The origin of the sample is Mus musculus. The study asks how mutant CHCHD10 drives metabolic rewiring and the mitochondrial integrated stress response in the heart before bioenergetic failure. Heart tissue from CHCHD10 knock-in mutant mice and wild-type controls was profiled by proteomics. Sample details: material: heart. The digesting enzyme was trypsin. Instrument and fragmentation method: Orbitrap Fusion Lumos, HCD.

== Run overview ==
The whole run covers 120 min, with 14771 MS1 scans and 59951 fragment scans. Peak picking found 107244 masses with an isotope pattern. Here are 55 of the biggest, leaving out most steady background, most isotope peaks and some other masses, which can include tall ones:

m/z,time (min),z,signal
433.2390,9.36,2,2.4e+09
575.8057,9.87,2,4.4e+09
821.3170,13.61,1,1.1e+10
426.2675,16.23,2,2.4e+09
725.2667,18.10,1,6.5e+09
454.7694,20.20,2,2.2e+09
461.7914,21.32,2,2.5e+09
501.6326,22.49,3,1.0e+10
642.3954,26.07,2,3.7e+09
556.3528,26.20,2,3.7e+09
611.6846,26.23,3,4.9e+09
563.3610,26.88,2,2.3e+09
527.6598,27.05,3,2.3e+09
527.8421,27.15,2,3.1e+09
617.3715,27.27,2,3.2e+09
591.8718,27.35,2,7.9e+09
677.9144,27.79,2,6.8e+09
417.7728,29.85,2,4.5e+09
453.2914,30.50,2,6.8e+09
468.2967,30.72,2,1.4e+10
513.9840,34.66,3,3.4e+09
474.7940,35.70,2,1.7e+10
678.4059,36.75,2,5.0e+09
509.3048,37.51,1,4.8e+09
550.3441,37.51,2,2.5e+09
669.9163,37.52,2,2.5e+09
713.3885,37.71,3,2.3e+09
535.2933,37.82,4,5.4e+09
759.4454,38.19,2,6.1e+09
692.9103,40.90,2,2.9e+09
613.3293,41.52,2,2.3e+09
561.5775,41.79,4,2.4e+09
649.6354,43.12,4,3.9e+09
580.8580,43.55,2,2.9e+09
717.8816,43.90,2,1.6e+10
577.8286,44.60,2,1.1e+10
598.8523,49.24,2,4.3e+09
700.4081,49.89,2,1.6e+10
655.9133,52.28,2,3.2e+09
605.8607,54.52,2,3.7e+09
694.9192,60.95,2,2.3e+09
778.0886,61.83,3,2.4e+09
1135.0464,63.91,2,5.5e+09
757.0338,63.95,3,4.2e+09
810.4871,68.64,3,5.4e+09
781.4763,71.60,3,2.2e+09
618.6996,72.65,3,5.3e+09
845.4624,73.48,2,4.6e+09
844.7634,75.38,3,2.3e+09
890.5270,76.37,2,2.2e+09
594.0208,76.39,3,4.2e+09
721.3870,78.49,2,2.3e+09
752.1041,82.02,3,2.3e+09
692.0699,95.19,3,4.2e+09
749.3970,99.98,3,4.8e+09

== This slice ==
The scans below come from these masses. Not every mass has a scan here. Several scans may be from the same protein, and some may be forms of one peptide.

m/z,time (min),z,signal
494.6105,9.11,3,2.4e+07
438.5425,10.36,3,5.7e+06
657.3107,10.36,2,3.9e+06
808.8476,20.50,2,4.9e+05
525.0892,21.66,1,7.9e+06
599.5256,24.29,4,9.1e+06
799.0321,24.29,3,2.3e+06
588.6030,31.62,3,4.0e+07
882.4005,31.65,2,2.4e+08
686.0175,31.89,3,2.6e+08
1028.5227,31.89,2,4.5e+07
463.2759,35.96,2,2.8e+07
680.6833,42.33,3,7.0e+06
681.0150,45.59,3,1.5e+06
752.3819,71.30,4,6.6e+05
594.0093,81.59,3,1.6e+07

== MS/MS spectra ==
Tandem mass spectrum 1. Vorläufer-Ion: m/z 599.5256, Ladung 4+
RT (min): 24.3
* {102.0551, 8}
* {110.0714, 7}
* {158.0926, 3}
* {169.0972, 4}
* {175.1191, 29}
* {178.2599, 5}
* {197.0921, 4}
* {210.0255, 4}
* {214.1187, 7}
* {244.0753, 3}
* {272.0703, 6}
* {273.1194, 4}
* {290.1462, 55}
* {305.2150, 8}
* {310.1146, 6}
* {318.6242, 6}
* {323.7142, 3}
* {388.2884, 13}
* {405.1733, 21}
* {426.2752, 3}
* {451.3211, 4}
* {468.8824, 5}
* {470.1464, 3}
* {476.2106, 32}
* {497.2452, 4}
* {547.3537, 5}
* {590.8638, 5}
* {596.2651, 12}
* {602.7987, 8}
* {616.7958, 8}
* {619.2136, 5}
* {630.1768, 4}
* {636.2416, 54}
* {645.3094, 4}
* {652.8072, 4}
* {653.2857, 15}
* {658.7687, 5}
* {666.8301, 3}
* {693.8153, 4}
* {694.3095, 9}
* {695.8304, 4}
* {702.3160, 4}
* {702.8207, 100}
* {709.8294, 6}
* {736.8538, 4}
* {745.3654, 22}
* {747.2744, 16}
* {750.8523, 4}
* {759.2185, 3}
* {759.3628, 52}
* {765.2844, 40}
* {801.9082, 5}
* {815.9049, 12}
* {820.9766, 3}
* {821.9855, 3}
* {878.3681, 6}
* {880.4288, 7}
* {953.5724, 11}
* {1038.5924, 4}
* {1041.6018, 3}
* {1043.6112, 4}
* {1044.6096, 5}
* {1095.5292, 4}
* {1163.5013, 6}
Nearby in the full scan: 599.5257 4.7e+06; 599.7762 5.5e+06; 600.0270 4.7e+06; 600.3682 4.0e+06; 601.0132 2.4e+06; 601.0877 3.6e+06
What each peak is:
- b9++, 702.8207
- y2, 290.1462
- y5, 636.2416
- b10++, 759.3628
- y6, 765.2844
- y4, 476.2106
- y1, 175.1191
- y3, 405.1733
- y6-H2O, 747.2744
- b11++, 815.9049
- b9-NH3++, 694.3095
- imm(E), 102.0551
- cleaved tag, 305.2150
- b7++, 616.7958
- b2, 214.1187
- b12++, 880.4288
- imm(H), 110.0714
- y5-NH3++, 310.1146
- y10, 1163.5013
- y7, 878.3681
- y5++, 318.6242
- b9+++, 468.8824
- y5-NH3, 619.2136
- internal NK[TMTpro], 547.3537
- b8++, 645.3094
- b9-H2O++, 693.8153
- b2-NH3, 197.0921
- b10-NH3++, 750.8523
- b6, 1095.5292
- y2-NH3, 273.1194
- internal C[Carbamidomethyl]HGD, 470.1464
- b3++, 323.7142
- y1-NH3, 158.0926
Proposed sequence: VNK[TMTpro]EC[Carbamidomethyl]C[Carbamidomethyl]HGDLLEC[Carbamidomethyl]ADDR
Confidence: firm
Source protein: Albumin (Alb, P07724)

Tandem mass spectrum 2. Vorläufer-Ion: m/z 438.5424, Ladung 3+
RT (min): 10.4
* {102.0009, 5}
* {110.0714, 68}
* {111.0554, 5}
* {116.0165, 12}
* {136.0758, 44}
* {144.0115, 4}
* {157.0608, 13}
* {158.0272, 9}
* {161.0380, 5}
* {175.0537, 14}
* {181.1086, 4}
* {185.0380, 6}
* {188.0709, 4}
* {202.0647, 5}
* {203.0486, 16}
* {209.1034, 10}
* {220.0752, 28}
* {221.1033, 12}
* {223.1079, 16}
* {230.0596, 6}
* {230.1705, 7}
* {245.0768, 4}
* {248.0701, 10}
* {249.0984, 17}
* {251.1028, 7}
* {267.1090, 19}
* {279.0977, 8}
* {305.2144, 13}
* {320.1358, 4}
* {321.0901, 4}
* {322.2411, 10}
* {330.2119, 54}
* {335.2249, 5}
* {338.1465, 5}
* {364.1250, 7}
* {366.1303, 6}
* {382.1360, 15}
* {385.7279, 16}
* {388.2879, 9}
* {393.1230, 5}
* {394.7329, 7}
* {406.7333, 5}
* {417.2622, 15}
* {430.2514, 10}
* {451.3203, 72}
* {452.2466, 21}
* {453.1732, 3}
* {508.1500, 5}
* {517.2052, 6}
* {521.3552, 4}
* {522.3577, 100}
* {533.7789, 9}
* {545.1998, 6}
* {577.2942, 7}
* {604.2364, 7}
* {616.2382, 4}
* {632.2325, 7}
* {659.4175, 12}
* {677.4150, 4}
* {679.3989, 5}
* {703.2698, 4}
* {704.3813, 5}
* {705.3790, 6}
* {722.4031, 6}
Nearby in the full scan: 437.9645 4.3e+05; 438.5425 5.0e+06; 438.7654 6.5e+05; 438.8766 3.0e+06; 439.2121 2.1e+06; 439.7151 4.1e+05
What each peak is:
- y2, 522.3577
- y1, 451.3203
- imm(H), 110.0714
- y3++, 330.2119
- imm(Y), 136.0758
- a2, 220.0752
- y5++, 452.2466
- internal EH, 267.1090
- internal EH-H2O, 249.0984
- y4-H2O++, 385.7279
- internal SY-CO, 223.1079
- internal DEH, 382.1360
- cleaved tag, 305.2144
- y3, 659.4175
- b2, 248.0701
- internal HA, 209.1034
- y6++, 533.7789
- internal YD, 279.0977
- y4++, 394.7329
- y7++, 577.2942
- internal SY, 251.1028
- internal DEH-H2O, 364.1250
- b2-H2O, 230.0596
- internal SYD, 366.1303
- internal YDEH, 545.1998
- internal EHA, 338.1465
- b3-H2O, 393.1230
- b4-H2O, 508.1500
- internal DE, 245.0768
- internal HA-CO, 181.1086
- internal EHA-H2O, 320.1358
- internal DEHA, 453.1732
Proposed sequence: C[Carbamidomethyl]SYDEHAK[TMTpro]
Confidence: firm
Source protein: Albumin (Alb, P07724)

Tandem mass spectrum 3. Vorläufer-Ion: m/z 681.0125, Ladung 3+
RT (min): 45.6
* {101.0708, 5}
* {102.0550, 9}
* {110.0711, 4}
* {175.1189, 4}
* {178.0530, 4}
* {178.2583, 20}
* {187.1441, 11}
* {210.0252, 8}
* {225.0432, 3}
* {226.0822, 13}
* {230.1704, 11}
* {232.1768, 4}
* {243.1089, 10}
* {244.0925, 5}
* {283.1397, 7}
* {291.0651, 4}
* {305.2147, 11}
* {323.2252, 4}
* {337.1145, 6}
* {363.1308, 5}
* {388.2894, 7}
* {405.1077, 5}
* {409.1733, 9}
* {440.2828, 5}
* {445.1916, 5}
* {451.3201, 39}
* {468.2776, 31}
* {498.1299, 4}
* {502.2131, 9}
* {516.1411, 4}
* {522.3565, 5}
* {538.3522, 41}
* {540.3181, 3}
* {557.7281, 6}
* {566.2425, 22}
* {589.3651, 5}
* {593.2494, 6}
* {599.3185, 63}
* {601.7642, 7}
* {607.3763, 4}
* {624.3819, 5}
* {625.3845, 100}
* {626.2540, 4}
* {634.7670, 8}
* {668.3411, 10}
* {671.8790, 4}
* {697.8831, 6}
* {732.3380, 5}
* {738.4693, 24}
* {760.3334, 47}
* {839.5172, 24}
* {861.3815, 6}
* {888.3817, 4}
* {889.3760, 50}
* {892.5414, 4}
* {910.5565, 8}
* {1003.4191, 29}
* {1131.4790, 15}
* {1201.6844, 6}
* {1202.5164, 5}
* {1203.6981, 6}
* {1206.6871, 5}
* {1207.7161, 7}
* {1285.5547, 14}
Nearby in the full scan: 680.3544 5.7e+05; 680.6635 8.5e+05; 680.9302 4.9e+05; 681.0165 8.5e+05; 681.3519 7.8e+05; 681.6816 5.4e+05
What each peak is:
- y3, 625.3845
- b2, 599.3185
- y2, 538.3522
- y1, 451.3201
- b1, 468.2776
- b5, 1003.4191
- y4, 738.4693
- y5, 839.5172
- b6, 1131.4790
- b8-H2O, 1285.5547
- cleaved tag, 305.2147
- imm(E), 102.0550
- y6, 910.5565
- imm(Q), 101.0708
- internal N[Deamidated]Q, 244.0925
- b7, 1202.5164
- a1, 440.2828
- internal C[Carbamidomethyl]EN[Deamidated], 405.1077
- y3-H2O, 607.3763
- y6-H2O, 892.5414
Proposed sequence: [TMTpro]-YMC[Carbamidomethyl]EN[Deamidated]QATISSK[TMTpro]
Confidence: speculative
Source protein: Albumin (Alb, P07724), if the peptide is right

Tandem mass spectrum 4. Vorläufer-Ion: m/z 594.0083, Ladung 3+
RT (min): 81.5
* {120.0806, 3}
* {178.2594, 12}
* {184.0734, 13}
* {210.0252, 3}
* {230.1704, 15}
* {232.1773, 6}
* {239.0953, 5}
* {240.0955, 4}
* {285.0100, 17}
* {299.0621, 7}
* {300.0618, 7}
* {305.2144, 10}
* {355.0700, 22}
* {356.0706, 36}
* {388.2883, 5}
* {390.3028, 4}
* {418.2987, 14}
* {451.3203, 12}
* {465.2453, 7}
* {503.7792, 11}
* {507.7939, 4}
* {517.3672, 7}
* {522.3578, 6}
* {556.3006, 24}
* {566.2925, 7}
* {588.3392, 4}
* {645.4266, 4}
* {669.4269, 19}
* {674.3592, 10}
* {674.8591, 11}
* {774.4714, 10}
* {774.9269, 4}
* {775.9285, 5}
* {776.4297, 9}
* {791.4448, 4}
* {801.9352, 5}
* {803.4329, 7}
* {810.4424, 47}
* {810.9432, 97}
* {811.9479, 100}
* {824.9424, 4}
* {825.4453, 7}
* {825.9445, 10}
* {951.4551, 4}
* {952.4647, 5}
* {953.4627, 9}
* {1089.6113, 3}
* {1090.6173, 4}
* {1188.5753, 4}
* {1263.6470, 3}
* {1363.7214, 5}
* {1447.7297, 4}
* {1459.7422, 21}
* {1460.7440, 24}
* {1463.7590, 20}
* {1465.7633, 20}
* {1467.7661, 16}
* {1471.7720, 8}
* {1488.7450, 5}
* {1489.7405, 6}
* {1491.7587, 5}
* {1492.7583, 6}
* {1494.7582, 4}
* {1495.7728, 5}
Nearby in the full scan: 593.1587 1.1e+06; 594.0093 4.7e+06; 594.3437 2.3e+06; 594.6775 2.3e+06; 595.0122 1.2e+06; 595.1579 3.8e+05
What each peak is:
- y3, 669.4269
- b1, 418.2987
- y1, 451.3203
- y6++, 503.7792
- cleaved tag, 305.2144
- b4, 774.4714
- b2, 517.3672
- y2, 522.3578
- b3, 645.4266
- a1, 390.3028
- precursor-NH3+++, 588.3392
- imm(F), 120.0806
- y8, 1263.6470
Proposed sequence: [TMTpro]-LVQEVTDFAK[TMTpro], carrying a sodium ion in place of a proton (+21.982 Da) at an undetermined site
Confidence: tentative
Source protein: Albumin (Alb, P07724), if the peptide is right

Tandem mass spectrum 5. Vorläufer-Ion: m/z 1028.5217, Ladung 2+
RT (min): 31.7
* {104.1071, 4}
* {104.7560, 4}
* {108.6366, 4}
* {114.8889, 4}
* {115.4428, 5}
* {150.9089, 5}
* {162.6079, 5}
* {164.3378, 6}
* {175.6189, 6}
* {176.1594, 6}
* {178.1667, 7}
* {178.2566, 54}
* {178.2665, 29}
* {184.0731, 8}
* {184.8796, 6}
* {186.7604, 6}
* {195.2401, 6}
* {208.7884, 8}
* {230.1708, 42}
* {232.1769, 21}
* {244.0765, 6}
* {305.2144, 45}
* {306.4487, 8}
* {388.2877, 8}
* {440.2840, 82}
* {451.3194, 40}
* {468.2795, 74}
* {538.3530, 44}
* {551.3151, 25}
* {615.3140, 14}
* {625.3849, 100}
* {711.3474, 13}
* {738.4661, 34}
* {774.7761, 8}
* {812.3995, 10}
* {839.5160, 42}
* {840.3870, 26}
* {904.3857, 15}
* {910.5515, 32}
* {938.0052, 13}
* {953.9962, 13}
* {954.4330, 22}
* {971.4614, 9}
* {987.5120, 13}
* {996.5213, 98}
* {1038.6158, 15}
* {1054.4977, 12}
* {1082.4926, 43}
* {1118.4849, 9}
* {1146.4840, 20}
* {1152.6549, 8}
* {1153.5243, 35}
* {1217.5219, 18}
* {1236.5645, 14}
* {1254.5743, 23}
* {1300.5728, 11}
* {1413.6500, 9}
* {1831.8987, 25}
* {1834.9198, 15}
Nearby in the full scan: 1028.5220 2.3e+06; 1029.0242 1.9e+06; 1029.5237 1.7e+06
What each peak is:
- y3, 625.3849
- precursor-CH4SO++, 996.5213
- a1, 440.2840
- b1, 468.2795
- cleaved tag, 305.2144
- y2, 538.3530
- b6-CH4SO, 1082.4926
- y5, 839.5160
- y1, 451.3194
- b7-CH4SO, 1153.5243
- y4, 738.4661
- y6, 910.5515
- b4-CH4SO, 840.3870
- b2-CH4SO, 551.3151
- b8-CH4SO, 1254.5743
- b5-CH4SO, 954.4330
- b6, 1146.4840
- b7, 1217.5219
- y7, 1038.6158
- b4, 904.3857
- b2, 615.3140
- b3-CH4SO, 711.3474
- b8-H2O, 1300.5728
- b9-H2O, 1413.6500
- y8, 1152.6549
Proposed sequence: [TMTpro]-YM[Oxidation]C[Carbamidomethyl]ENQATISSK[TMTpro]
Confidence: firm
Source protein: Albumin (Alb, P07724)

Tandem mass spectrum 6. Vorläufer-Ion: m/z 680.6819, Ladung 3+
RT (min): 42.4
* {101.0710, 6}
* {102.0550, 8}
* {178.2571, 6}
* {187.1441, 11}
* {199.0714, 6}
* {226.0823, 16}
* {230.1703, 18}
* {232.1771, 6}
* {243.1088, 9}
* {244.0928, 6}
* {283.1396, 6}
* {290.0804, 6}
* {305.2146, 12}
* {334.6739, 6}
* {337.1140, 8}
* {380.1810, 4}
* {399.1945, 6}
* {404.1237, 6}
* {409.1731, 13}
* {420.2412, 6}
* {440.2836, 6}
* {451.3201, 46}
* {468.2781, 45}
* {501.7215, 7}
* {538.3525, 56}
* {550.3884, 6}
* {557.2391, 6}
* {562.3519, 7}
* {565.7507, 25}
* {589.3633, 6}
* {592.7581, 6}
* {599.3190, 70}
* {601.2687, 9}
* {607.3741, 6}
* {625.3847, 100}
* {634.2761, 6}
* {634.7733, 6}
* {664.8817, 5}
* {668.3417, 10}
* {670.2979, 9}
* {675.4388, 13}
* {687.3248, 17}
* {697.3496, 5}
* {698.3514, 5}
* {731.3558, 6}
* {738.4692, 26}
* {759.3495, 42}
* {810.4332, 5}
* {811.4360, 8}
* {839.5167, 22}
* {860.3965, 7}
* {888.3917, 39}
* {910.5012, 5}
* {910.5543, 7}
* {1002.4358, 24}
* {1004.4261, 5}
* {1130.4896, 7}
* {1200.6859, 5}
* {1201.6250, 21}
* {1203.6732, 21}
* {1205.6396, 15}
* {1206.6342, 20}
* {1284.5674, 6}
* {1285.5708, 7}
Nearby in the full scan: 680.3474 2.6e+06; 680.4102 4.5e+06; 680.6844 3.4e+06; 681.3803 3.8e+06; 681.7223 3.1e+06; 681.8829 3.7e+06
Against scan 5, the neutral mass is about 16.00 Da lighter. Recurring here: scan 5's b1, y1, y2, y3, y4, y5 and y6. Moved by the same mass: that scan's b2 to 599.3190, b4 to 888.3917, b6 to 1130.4896.
What each peak is:
- y3, 625.3847
- b2, 599.3190
- y2, 538.3525
- y1, 451.3201
- b1, 468.2781
- b3, 759.3495
- b4, 888.3917
- y4, 738.4692
- b5, 1002.4358
- y5, 839.5167
- internal EN-H2O, 226.0823
- cleaved tag, 305.2146
- internal NQ, 243.1088
- imm(E), 102.0550
- a4, 860.3965
- b8-H2O M+1, 1285.5708
- b6, 1130.4896
- y6, 910.5543
- a3, 731.3558
- internal C[Carbamidomethyl]E, 290.0804
- internal EN, 244.0928
- internal C[Carbamidomethyl]EN, 404.1237
- b8-H2O, 1284.5674
- imm(Q), 101.0710
- y3-H2O, 607.3741
- a1, 440.2836
Proposed sequence: [TMTpro]-YMC[Carbamidomethyl]ENQATISSK[TMTpro]
Confidence: good
Source protein: Albumin (Alb, P07724)

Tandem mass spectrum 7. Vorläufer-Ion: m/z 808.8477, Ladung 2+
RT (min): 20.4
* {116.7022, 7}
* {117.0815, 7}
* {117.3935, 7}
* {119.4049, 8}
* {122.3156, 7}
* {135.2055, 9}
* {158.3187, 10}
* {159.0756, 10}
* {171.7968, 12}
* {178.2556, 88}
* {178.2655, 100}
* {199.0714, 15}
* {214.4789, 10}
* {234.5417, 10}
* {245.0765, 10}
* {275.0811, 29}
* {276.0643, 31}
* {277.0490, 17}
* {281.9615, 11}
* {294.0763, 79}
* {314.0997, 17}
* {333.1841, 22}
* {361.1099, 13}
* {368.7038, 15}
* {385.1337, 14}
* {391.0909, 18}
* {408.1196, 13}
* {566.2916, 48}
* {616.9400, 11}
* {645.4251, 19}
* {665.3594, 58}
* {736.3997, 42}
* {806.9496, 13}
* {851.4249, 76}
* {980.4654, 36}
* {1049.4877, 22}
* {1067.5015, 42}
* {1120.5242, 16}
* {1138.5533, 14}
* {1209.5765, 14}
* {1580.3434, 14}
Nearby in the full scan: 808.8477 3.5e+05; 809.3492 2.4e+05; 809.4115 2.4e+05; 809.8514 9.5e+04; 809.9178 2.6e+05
What each peak is:
- y2, 294.0763
- b5, 851.4249
- b3, 665.3594
- b2, 566.2916
- b7, 1067.5015
- b4, 736.3997
- b6, 980.4654
- y2-H2O, 276.0643
- internal NC[Carbamidomethyl], 275.0811
- b7-H2O, 1049.4877
- y3-NH3, 391.0909
- b8-H2O, 1120.5242
- b9, 1209.5765
- y3, 408.1196
- internal SA, 159.0756
- internal DE, 245.0765
Proposed sequence: [TMTpro]-TC[Carbamidomethyl]VADESAANC[Carbamidomethyl]D
Confidence: firm
Source protein: Albumin (Alb, P07724)

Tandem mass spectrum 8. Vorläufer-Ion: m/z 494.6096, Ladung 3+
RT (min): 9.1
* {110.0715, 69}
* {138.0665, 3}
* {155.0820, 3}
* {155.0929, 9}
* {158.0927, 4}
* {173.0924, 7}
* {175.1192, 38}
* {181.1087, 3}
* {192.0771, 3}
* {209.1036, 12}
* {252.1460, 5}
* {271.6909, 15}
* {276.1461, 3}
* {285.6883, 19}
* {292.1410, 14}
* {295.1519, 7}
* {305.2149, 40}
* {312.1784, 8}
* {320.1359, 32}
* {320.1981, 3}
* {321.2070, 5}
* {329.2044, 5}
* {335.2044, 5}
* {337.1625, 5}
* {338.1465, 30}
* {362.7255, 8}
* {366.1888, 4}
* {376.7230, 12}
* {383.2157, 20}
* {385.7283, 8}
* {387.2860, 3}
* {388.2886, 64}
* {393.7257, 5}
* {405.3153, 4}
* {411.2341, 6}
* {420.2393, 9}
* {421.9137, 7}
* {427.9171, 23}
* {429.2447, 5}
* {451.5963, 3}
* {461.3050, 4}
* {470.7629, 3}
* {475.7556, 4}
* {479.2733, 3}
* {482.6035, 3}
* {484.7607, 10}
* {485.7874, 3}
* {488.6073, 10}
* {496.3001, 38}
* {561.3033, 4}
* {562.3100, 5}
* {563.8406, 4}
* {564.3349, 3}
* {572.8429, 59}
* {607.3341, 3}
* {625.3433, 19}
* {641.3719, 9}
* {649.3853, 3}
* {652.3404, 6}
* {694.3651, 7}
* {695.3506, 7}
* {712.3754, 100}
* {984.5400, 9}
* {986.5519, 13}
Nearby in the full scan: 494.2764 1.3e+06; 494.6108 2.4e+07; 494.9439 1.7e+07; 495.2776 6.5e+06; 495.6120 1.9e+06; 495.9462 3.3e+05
What each peak is:
- y6, 712.3754
- imm(H), 110.0715
- y7++, 572.8429
- cleaved tag, 305.2149
- y1, 175.1192
- y4, 496.3001
- b3-H2O, 320.1359
- b3, 338.1465
- y8+++, 427.9171
- y3, 383.2157
- y5, 625.3433
- b4-H2O++, 376.7230
- internal AH, 209.1036
- precursor-H2O+++, 488.6073
- b6-H2O++, 484.7607
- b5-H2O++, 420.2393
- y8++, 641.3719
- b4++, 385.7283
- y2, 312.1784
- y6-NH3, 695.3506
- a2, 173.0924
- y6-H2O, 694.3651
- y2-NH3, 295.1519
- b5++, 429.2447
- y7-H2O++, 563.8406
- y3-NH3, 366.1888
- y1-NH3, 158.0927
- internal K[TMTpro]SE, 649.3853
- y7-NH3++, 564.3349
- internal AH-CO, 181.1087
- y9+++, 451.5963
- y4-NH3, 479.2733
- y5-H2O, 607.3341
Proposed sequence: EAHK[TMTpro]SEIAHR
Confidence: firm
Source protein: Albumin (Alb, P07724)

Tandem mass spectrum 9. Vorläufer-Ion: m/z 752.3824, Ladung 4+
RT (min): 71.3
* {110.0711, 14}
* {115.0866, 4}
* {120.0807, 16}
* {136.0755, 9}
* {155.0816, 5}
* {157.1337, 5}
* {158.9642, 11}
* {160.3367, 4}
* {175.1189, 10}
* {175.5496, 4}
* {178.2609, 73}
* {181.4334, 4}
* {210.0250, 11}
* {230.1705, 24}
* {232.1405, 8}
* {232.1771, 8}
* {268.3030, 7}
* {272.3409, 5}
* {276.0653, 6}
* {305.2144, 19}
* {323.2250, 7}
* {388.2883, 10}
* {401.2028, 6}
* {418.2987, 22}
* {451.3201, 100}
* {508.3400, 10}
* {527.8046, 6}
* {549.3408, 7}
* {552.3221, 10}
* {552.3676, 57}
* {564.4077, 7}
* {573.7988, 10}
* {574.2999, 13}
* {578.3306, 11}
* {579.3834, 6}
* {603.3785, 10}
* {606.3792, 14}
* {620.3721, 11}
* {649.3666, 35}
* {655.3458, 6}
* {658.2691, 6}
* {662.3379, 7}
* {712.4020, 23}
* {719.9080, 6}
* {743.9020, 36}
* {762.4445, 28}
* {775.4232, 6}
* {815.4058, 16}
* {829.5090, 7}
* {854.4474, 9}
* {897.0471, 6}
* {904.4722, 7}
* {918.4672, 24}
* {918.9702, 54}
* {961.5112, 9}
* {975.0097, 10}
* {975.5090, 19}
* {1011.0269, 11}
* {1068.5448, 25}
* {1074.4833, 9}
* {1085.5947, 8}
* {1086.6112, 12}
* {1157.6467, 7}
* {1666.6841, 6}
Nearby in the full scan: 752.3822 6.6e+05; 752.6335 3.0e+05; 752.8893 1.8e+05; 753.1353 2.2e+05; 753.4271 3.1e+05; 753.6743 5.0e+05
What each peak is:
- y1, 451.3201
- y2, 552.3676
- b10++, 743.9020
- b3, 649.3666
- b4, 762.4445
- b13++, 918.4672
- y3, 712.4020
- b1, 418.2987
- cleaved tag, 305.2144
- b14++ M+1, 975.5090
- b2, 578.3306
- b14++, 975.0097
- imm(Y), 136.0755
Proposed sequence: [TMTpro]-LC[Carbamidomethyl]AIPNLREN[Deamidated]YGELADC[Carbamidomethyl]C[Carbamidomethyl]TK[TMTpro]
Confidence: good
Competing matches: [TMTpro]-LC[Carbamidomethyl]AIPN[Deamidated]LRENYGELADC[Carbamidomethyl]C[Carbamidomethyl]TK[TMTpro] (speculative)
The fragments leave the site open.
Source protein: Albumin (Alb, P07724)

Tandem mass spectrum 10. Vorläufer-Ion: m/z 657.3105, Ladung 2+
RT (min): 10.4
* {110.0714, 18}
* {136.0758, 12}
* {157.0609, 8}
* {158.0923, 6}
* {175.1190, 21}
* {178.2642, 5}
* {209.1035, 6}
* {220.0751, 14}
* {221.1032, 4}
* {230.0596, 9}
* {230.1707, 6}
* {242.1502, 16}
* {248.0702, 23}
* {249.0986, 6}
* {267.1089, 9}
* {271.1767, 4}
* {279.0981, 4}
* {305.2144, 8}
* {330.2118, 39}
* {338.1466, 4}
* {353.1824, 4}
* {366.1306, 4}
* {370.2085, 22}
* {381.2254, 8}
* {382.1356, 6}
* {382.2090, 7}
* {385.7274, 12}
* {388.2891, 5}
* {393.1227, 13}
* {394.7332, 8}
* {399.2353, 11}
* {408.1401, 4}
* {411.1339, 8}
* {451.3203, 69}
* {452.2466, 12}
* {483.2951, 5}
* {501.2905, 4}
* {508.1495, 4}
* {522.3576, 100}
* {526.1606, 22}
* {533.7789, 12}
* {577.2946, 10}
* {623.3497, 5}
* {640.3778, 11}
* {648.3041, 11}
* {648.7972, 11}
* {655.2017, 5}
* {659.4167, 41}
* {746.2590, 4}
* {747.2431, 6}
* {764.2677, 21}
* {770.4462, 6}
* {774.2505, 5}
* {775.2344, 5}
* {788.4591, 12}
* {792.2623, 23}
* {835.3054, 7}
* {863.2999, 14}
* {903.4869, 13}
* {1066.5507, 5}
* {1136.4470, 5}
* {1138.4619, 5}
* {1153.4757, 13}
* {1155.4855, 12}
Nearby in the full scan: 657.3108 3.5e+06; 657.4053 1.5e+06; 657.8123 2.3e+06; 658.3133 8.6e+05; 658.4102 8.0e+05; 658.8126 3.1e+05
The same neutral mass as scan 2, in a different charge state and at about the same time. Recurring here: that scan's b2, y1, y2, y3, y4++, y5++, y6++ and y7++.
What each peak is:
- y2, 522.3576
- y1, 451.3203
- y3, 659.4167
- b2, 248.0702
- b6, 792.2623
- b4, 526.1606
- a6, 764.2677
- imm(H), 110.0714
- a2, 220.0751
- b7, 863.2999
- b3-H2O, 393.1227
- y5, 903.4869
- y4-H2O++, 385.7274
- y4, 788.4591
- imm(Y), 136.0758
- y6++, 533.7789
- y5++, 452.2466
- precursor-NH3++, 648.7972
- precursor-H2O++, 648.3041
- y7++, 577.2946
- internal EH, 267.1089
- b2-H2O, 230.0596
- b3, 411.1339
- y4++, 394.7332
- cleaved tag, 305.2144
- a7, 835.3054
- internal EH-H2O, 249.0986
- y4-H2O, 770.4462
- internal HA, 209.1035
- internal DEH, 382.1356
- b5, 655.2017
- y6, 1066.5507
- b6-H2O, 774.2505
- b4-H2O, 508.1495
- internal YD, 279.0981
- internal EHA, 338.1466
- internal SYD, 366.1306
- internal YDE, 408.1401
Proposed sequence: C[Carbamidomethyl]SYDEHAK[TMTpro]
Confidence: firm
Source protein: Albumin (Alb, P07724)

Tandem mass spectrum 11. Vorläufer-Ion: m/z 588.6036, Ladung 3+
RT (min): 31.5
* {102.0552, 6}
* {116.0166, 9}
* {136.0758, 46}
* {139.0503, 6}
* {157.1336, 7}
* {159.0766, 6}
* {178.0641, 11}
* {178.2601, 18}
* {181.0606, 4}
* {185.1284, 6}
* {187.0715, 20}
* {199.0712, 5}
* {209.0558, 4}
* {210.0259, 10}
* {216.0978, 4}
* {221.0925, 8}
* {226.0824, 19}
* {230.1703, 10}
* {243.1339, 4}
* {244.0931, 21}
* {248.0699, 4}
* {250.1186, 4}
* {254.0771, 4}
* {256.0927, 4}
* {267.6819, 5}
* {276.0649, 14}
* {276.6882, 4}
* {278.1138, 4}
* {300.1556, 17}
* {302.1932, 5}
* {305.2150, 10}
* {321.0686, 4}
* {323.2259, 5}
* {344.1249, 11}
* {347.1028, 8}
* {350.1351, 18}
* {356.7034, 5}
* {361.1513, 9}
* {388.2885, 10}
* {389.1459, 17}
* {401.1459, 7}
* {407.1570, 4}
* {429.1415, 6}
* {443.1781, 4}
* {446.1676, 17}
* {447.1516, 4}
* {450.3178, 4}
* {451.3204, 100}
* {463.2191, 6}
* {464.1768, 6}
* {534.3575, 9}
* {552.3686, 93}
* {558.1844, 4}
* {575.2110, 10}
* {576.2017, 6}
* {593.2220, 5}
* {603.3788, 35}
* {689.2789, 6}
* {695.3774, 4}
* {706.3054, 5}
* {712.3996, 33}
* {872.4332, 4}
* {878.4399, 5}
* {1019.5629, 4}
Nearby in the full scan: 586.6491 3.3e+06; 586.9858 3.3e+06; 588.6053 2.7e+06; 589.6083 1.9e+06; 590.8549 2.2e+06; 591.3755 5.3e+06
Against scan 9, the neutral mass is about 1242.71 Da lighter. Shared peaks include scan 9's y1, y2 and y3.
What each peak is:
- y1, 451.3204
- y2, 552.3686
- imm(Y), 136.0758
- y3, 712.3996
- b2, 244.0931
- internal GE, 187.0715
- b2-H2O, 226.0824
- internal YGE, 350.1351
- b3-H2O, 389.1459
- b4-H2O, 446.1676
- internal GEL, 300.1556
- internal DC[Carbamidomethyl], 276.0649
- b5-H2O, 575.2110
- cleaved tag, 305.2150
- y2-H2O, 534.3575
- internal YG, 221.0925
- internal ADC[Carbamidomethyl], 347.1028
- internal LA-CO, 157.1336
- b4, 464.1768
- internal YGEL, 463.2191
- internal LA, 185.1284
- a1, 102.0552
- b6-NH3, 689.2789
- internal GE-CO, 159.0766
- y3++, 356.7034
- b5, 593.2220
- y2-H2O++, 267.6819
- b6, 706.3054
- internal NY, 278.1138
- b4-NH3, 447.1516
- internal EL, 243.1339
- internal DC[Carbamidomethyl]-CO, 248.0699
- internal NY-CO, 250.1186
- b3, 407.1570
- internal C[Carbamidomethyl]C[Carbamidomethyl], 321.0686
- y2++, 276.6882
- y3-NH3, 695.3774
- y4, 872.4332
- a2, 216.0978
Proposed sequence: ENYGELADC[Carbamidomethyl]C[Carbamidomethyl]TK[TMTpro]
Confidence: firm
Source protein: Albumin (Alb, P07724)

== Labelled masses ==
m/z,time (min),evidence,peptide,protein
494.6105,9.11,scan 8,EAHK[TMTpro]SEIAHR,Alb
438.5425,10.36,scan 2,C[Carbamidomethyl]SYDEHAK[TMTpro],Alb
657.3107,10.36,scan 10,C[Carbamidomethyl]SYDEHAK[TMTpro],Alb
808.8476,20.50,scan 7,[TMTpro]-TC[Carbamidomethyl]VADESAANC[Carbamidomethyl]D,Alb
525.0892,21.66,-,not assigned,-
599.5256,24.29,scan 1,VNK[TMTpro]EC[Carbamidomethyl]C[Carbamidomethyl]HGDLLEC[Carbamidomethyl]ADDR,Alb
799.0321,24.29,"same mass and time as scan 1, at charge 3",VNK[TMTpro]EC[Carbamidomethyl]C[Carbamidomethyl]HGDLLEC[Carbamidomethyl]ADDR,Alb
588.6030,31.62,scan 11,ENYGELADC[Carbamidomethyl]C[Carbamidomethyl]TK[TMTpro],Alb
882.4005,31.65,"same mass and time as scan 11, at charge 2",ENYGELADC[Carbamidomethyl]C[Carbamidomethyl]TK[TMTpro],Alb
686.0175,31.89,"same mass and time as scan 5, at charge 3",[TMTpro]-YM[Oxidation]C[Carbamidomethyl]ENQATISSK[TMTpro],Alb
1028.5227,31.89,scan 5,[TMTpro]-YM[Oxidation]C[Carbamidomethyl]ENQATISSK[TMTpro],Alb
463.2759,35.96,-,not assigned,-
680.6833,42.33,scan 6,[TMTpro]-YMC[Carbamidomethyl]ENQATISSK[TMTpro],Alb
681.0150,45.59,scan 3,[TMTpro]-YMC[Carbamidomethyl]EN[Deamidated]QATISSK[TMTpro] (only a guess),"Alb, if the peptide is right"
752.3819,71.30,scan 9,[TMTpro]-LC[Carbamidomethyl]AIPNLREN[Deamidated]YGELADC[Carbamidomethyl]C[Carbamidomethyl]TK[TMTpro] (site uncertain),Alb
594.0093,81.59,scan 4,[TMTpro]-LVQEVTDFAK[TMTpro] + a sodium ion in place of a proton (+21.982 Da) (site open) (only a guess),"Alb, if the peptide is right"

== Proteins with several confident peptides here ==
- Scans 1, 2, 5, 6, 7, 8, 9, 10 and 11: 7 peptides of Albumin (Alb, P07724). These scans cover residues 25-34, 58-65, 76-87, 98-117, 265-281 and 287-298 of its 608 residues. Scans 3 and 4 may belong here too.